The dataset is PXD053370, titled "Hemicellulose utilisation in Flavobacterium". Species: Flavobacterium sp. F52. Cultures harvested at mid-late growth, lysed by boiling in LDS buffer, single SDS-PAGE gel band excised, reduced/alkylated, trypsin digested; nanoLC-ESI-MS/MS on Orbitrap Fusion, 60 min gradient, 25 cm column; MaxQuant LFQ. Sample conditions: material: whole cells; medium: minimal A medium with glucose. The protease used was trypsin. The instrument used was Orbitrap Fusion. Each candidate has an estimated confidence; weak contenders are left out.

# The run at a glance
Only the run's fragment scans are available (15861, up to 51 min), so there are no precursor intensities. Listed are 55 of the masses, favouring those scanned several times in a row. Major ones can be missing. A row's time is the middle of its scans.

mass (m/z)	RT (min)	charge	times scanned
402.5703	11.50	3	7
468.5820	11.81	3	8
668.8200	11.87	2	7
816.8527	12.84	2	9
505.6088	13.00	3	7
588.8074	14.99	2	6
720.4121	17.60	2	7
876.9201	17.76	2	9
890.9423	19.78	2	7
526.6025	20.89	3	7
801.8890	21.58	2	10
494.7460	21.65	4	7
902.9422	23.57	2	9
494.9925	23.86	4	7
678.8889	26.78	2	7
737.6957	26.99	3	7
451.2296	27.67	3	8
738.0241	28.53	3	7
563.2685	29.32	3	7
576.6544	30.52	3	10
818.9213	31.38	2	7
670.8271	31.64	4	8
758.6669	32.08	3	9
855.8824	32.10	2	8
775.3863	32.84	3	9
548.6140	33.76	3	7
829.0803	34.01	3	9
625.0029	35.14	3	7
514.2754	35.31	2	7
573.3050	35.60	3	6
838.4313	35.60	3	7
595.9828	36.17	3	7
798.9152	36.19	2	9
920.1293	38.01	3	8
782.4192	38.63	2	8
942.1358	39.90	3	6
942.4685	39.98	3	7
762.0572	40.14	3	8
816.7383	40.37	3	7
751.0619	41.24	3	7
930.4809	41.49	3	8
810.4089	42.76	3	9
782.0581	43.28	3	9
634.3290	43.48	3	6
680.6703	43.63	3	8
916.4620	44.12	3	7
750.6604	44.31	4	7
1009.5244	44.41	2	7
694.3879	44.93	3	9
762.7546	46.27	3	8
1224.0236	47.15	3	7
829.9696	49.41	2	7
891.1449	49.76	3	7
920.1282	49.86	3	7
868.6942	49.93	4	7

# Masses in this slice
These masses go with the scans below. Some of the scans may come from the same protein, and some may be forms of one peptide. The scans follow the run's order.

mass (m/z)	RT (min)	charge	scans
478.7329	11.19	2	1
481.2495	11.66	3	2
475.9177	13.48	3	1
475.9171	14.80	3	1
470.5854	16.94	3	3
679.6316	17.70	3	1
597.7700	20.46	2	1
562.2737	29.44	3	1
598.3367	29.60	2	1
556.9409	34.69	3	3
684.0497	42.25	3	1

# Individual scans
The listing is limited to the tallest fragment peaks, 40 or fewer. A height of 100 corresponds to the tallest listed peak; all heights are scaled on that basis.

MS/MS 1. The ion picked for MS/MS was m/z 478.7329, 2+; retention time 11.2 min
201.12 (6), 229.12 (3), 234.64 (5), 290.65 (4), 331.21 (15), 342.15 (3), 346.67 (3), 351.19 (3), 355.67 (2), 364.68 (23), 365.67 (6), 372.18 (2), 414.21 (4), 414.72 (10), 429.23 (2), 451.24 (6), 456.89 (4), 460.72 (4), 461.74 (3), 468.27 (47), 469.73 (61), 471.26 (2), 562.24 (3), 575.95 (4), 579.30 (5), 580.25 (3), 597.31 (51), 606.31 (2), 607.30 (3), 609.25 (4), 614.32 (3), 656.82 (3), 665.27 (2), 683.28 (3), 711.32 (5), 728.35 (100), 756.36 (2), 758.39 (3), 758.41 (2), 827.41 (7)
Peak identities: {"201.12": "a2", "229.12": "b2", "234.64": "y4^2", "331.21": "y3", "342.15": "b6^2", "355.67": "y6-H2O^2", "364.68": "y6^2", "414.21": "y7^2", "451.24": "y4-NH3", "468.27": "y4", "469.73": "p-H2O^2", "579.30": "y5-H2O", "597.31": "y5", "665.27": "b6-H2O", "683.28": "b6", "711.32": "y6-NH3", "728.35": "y6", "827.41": "y7"}
Plausible peptides: {"EVMEHGVR": "confident, 99%"}
Source protein: Ribonucleoside-diphosphate reductase (nrdA, A0AAC9D1U4, Flavobacterium anhuiense)

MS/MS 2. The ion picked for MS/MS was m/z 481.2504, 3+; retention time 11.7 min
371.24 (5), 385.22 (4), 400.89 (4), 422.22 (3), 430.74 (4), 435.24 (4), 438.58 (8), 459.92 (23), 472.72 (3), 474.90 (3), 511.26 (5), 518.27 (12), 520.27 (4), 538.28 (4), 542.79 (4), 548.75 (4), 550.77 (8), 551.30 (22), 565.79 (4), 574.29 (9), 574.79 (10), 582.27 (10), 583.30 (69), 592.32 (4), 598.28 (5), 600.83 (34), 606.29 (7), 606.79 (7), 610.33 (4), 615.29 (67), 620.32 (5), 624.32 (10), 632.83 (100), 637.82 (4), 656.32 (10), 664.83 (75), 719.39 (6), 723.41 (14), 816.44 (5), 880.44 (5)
Peak identities: {"371.24": "y3-CH4SO", "385.22": "VER internal", "422.22": "b7-NH3^2", "430.74": "b7^2", "435.24": "y3", "459.92": "p-CH4SO^3", "472.72": "y7^2", "511.26": "ERPQ internal", "518.27": "y4-CH4SO", "550.77": "y8^2", "582.27": "y4", "583.30": "y9-CH4SO^2", "606.29": "y9-H2O^2", "606.79": "y9-NH3^2", "615.29": "y9^2", "632.83": "y10-CH4SO^2", "656.32": "y10-NH3^2", "664.83": "y10^2", "723.41": "b6", "880.44": "y7-CH4SO"}
Plausible peptides: {"IVERPQHM(ox)LM(ox)R": "confident, 99%"}
Source protein: Ribonucleoside-diphosphate reductase (nrdA, A0AAC9D1U4, Flavobacterium anhuiense)

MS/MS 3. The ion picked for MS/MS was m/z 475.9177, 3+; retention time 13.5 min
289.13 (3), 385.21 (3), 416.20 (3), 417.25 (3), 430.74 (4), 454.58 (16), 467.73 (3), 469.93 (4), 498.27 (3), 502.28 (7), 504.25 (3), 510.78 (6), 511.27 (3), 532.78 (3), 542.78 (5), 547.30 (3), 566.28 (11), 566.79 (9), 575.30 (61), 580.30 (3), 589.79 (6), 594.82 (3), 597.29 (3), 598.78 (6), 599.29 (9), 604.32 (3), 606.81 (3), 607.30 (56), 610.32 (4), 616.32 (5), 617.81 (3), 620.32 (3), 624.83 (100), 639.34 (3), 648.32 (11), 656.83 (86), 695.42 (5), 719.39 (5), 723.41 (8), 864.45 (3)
Relative to scan 2, this peptide measures about 16.00 Da lighter. Recurring here: that scan's b6 and b7^2. Moved by the same mass, divided by the ion's charge: scan 2's y4 to 566.28, y8^2 to 542.78, y9^2 to 607.30, y10^2 to 656.83.
Peak identities: {"289.13": "y2-NH3", "416.20": "y6^2", "430.74": "b7^2", "454.58": "p-CH4SO^3", "502.28": "y4-CH4SO", "504.25": "b8^2", "510.78": "y8-CH4SO^2", "542.78": "y8^2", "566.28": "y4", "575.30": "y9-CH4SO^2", "598.78": "y9-NH3^2", "607.30": "y9^2", "624.83": "y10-CH4SO^2", "639.34": "y5-CH4SO", "648.32": "y10-NH3^2", "656.83": "y10^2", "695.42": "a6", "723.41": "b6", "864.45": "y7-CH4SO"}
Plausible peptides: {"IVERPQHM(ox)LMR": "confident, 98%"}
Source protein: Ribonucleoside-diphosphate reductase (nrdA, A0AAC9D1U4, Flavobacterium anhuiense)

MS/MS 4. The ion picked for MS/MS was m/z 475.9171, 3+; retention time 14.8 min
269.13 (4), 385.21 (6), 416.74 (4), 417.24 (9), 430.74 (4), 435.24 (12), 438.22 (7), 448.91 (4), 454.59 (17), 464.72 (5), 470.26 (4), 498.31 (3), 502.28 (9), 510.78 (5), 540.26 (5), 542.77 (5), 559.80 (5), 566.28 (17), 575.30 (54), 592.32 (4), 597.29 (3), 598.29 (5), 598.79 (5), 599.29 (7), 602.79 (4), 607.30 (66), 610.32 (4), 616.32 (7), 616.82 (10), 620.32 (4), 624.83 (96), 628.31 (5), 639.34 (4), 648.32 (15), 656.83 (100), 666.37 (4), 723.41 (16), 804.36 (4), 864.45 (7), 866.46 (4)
The same precursor as scan 3. A modification may sit on another residue here, which would move the fragments between the two sites. Shared peaks include that scan's b6, b7^2, y4, y8^2, y9^2 and y10^2.
Peak identities: {"385.21": "VER internal", "430.74": "b7^2", "435.24": "y3", "438.22": "y10^3", "454.59": "p-CH4SO^3", "464.72": "y7^2", "510.78": "y8-CH4SO^2", "542.77": "y8^2", "566.28": "y4", "575.30": "y9-CH4SO^2", "598.29": "y9-H2O^2", "598.79": "y9-NH3^2", "607.30": "y9^2", "624.83": "y10-CH4SO^2", "639.34": "y5-CH4SO", "648.32": "y10-NH3^2", "656.83": "y10^2", "723.41": "b6", "864.45": "y7-CH4SO"}
Plausible peptides: {"IVERPQHMLM(ox)R": "probable, 95%", "IVERPQHM(ox)LMR": "unlikely, 5%"}
Source protein: Ribonucleoside-diphosphate reductase (nrdA, A0AAC9D1U4, Flavobacterium anhuiense)

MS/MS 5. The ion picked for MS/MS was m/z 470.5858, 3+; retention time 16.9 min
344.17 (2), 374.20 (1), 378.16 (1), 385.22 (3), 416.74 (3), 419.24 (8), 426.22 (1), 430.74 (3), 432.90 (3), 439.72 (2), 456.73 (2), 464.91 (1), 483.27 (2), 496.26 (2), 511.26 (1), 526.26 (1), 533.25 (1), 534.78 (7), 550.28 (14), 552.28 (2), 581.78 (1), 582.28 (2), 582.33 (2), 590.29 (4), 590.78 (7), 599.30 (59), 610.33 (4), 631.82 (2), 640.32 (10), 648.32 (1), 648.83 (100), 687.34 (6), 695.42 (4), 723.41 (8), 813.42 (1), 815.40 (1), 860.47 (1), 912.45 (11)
Against scan 4, the neutral mass is about 15.99 Da lighter. Recurring here: that scan's b6 and b7^2. Moved by the same mass, divided by the ion's charge: that scan's y3 to 419.24, y4 to 550.28, y7^2 to 456.73, y8^2 to 534.78, y9^2 to 599.30.
Peak identities: {"344.17": "y5^2", "385.22": "VER internal", "419.24": "y3", "430.74": "b7^2", "456.73": "y7^2", "464.91": "p-NH3^3", "496.26": "b8^2", "511.26": "ERPQ internal", "526.26": "y8-NH3^2", "533.25": "y4-NH3", "534.78": "y8^2", "550.28": "y4", "590.29": "y9-H2O^2", "590.78": "y9-NH3^2", "599.30": "y9^2", "640.32": "y10-NH3^2", "648.83": "y10^2", "687.34": "y5", "695.42": "a6", "723.41": "b6", "815.40": "y6", "860.47": "b7", "912.45": "y7"}
Plausible peptides: {"IVERPQHMLMR": "confident, 99%"}
Source protein: Ribonucleoside-diphosphate reductase (nrdA, A0AAC9D1U4, Flavobacterium anhuiense)

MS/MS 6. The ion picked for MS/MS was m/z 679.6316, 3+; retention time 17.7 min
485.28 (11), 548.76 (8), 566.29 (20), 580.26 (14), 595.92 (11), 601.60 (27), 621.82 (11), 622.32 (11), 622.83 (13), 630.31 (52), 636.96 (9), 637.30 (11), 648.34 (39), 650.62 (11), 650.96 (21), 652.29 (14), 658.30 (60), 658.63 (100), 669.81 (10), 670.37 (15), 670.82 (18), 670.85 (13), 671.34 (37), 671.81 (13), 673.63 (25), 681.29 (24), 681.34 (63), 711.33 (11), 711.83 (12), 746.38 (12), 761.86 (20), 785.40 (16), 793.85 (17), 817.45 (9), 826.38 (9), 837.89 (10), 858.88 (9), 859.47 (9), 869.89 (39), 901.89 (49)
Peak identities: {"485.28": "y4", "601.60": "y14^3", "648.34": "y5", "650.62": "y15^3", "650.96": "y15^3 M+1", "658.30": "p-CH4SO^3", "658.63": "p-CH4SO^3 M+1", "669.81": "y10^2", "673.63": "p-H2O^3", "761.86": "y12-CH4SO^2", "785.40": "y6", "793.85": "y12^2", "869.89": "y14-CH4SO^2", "901.89": "y14^2"}
Plausible peptides: {"SFSETM(ox)KDM(ox)YHYVNPR": "probable, 90%"}
Source protein: Ribonucleoside-diphosphate reductase (nrdA, A0AAC9D1U4, Flavobacterium anhuiense)

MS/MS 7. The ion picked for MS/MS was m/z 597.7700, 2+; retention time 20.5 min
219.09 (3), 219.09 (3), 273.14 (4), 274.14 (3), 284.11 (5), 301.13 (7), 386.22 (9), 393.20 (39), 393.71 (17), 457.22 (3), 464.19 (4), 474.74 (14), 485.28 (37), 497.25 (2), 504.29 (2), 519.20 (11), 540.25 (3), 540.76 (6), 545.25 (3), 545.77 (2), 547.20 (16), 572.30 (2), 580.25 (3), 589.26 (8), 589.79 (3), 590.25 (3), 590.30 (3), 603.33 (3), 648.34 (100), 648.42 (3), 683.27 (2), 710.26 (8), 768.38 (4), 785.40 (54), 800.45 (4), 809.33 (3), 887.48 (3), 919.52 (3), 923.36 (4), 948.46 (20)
Relative to scan 6, the neutral mass is about 842.35 Da lighter. Shared peaks include scan 6's y4, y5 and y6.
Peak identities: {"301.13": "YH internal", "386.22": "y3", "393.20": "y6^2", "464.19": "YHY internal", "474.74": "y7^2", "485.28": "y4", "519.20": "a4", "540.25": "y8^2", "547.20": "b4", "589.26": "p-NH3^2", "648.34": "y5", "710.26": "b5", "768.38": "y6-NH3", "785.40": "y6", "809.33": "b6", "923.36": "b7", "948.46": "y7"}
Plausible peptides: {"DMYHYVNPR": "confident, 99%"}
Source protein: Ribonucleoside-diphosphate reductase (nrdA, A0AAC9D1U4, Flavobacterium anhuiense)

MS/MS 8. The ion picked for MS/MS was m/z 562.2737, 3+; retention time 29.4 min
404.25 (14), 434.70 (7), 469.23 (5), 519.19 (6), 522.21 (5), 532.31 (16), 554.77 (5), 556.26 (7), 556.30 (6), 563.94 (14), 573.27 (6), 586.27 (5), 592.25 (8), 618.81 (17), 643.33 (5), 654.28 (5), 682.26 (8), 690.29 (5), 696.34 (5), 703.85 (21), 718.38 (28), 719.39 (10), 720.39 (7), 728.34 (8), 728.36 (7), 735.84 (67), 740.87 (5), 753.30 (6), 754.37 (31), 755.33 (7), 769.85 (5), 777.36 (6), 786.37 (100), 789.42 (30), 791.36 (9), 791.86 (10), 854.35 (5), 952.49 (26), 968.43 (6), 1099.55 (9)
Peak identities: {"404.25": "y4", "532.31": "y5", "586.27": "b5", "618.81": "y10^2", "703.85": "y12-CH4SO^2", "718.38": "y6", "735.84": "y12^2", "754.37": "y13-CH4SO^2", "769.85": "b13^2", "777.36": "y13-H2O^2", "786.37": "y13^2", "789.42": "y7", "952.49": "y8", "1099.55": "y9"}
Plausible peptides: {"LTSM(ox)HFYAWQSGLK": "confident, 99%"}
Source protein: Ribonucleoside-diphosphate reductase (nrdA, A0AAC9D1U4, Flavobacterium anhuiense)

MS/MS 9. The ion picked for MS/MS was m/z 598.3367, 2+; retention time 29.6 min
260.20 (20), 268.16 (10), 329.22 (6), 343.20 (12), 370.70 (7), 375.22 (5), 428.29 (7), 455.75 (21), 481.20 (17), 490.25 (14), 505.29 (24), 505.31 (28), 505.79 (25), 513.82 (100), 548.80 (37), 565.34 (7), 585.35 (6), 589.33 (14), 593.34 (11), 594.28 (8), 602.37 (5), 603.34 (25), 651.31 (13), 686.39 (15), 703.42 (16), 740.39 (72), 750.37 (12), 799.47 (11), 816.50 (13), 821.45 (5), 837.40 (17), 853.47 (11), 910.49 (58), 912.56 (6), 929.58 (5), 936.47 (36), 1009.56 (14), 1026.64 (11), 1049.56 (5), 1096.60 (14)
Peak identities: {"260.20": "y2", "268.16": "b3-H2O", "343.20": "b4", "370.70": "y6^2", "375.22": "y3", "455.75": "y8^2", "481.20": "HLDD internal", "490.25": "y4", "505.29": "y9^2", "505.79": "y9^2 M+1", "548.80": "y10^2", "565.34": "a6", "589.33": "p-H2O^2", "593.34": "b6", "603.34": "y5", "740.39": "y6", "821.45": "b8", "853.47": "y7", "910.49": "y8", "936.47": "b9", "1009.56": "y9", "1049.56": "b10", "1096.60": "y10"}
Plausible peptides: {"VSVGIHLDDLK": "confident, 99%"}
Source protein: Ribonucleoside-diphosphate reductase (nrdA, A0AAC9D1U4, Flavobacterium anhuiense)

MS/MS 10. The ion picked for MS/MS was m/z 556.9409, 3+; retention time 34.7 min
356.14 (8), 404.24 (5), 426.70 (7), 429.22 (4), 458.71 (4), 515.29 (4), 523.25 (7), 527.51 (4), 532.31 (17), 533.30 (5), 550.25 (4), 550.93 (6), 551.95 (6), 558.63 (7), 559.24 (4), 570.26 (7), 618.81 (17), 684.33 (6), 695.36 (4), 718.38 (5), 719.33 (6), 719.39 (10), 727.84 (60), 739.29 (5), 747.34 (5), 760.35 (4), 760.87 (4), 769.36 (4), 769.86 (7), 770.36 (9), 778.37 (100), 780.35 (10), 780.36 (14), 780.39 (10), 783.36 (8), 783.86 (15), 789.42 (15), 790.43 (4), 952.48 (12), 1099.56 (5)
Compared with scan 8, the neutral mass is about 16.00 Da lighter. The peaks in common include scan 8's y4, y5, y6, y7, y8, y9 and y10^2. Shifted by that mass, divided by the ion's charge: that scan's b5 to 570.26, y12^2 to 727.84, y13^2 to 778.37.
Peak identities: {"356.14": "SMH internal", "404.24": "y4", "515.29": "y5-NH3", "532.31": "y5", "550.93": "p-H2O^3", "570.26": "b5", "618.81": "y10^2", "684.33": "y11^2", "718.38": "y6", "719.33": "y12-NH3^2", "727.84": "y12^2", "769.36": "y13-H2O^2", "769.86": "y13-NH3^2", "770.36": "y13-NH3^2 M+1", "778.37": "y13^2", "789.42": "y7", "952.48": "y8", "1099.56": "y9"}
Plausible peptides: {"LTSMHFYAWQSGLK": "confident, 99%"}
Source protein: Ribonucleoside-diphosphate reductase (nrdA, A0AAC9D1U4, Flavobacterium anhuiense)

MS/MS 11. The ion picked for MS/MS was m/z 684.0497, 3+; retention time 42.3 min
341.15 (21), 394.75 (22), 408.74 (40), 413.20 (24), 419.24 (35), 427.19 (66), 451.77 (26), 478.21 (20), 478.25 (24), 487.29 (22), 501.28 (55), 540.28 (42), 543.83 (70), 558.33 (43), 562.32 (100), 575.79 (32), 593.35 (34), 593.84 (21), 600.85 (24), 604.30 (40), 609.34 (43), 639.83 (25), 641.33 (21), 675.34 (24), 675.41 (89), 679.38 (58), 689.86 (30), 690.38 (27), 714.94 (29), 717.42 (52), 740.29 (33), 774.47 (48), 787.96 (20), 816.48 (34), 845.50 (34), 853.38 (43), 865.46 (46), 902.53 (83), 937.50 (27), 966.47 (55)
Peak identities: {"408.74": "b8^2", "419.24": "y3", "501.28": "b10^2", "593.35": "b12^2", "717.42": "b7", "816.48": "b8", "865.46": "y7"}
Plausible peptides: {"HRPVGLGVQGLADAFIMLR": "probable, 90%"}
Source protein: Ribonucleoside-diphosphate reductase (nrdA, A0AAC9D1U4, Flavobacterium anhuiense)

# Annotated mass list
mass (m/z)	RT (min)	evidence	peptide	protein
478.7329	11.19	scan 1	EVMEHGVR	nrdA
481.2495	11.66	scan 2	IVERPQHM(ox)LM(ox)R	nrdA
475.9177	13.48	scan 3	IVERPQHM(ox)LMR	nrdA
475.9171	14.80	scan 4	IVERPQHMLM(ox)R (site uncertain)	nrdA
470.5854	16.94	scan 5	IVERPQHMLMR	nrdA
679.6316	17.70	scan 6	SFSETM(ox)KDM(ox)YHYVNPR	nrdA
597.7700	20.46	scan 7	DMYHYVNPR	nrdA
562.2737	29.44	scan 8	LTSM(ox)HFYAWQSGLK	nrdA
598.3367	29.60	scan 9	VSVGIHLDDLK	nrdA
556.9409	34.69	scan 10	LTSMHFYAWQSGLK	nrdA
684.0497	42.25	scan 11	HRPVGLGVQGLADAFIMLR	nrdA

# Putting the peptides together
- Scans 1, 2, 3, 4, 5, 6, 7, 8, 9, 10 and 11: 7 peptides of Ribonucleoside-diphosphate reductase (nrdA, A0AAC9D1U4, Flavobacterium anhuiense). These scans cover residues 92-107, 162-183, 496-514, 588-595 and 721-734 of its 797 residues.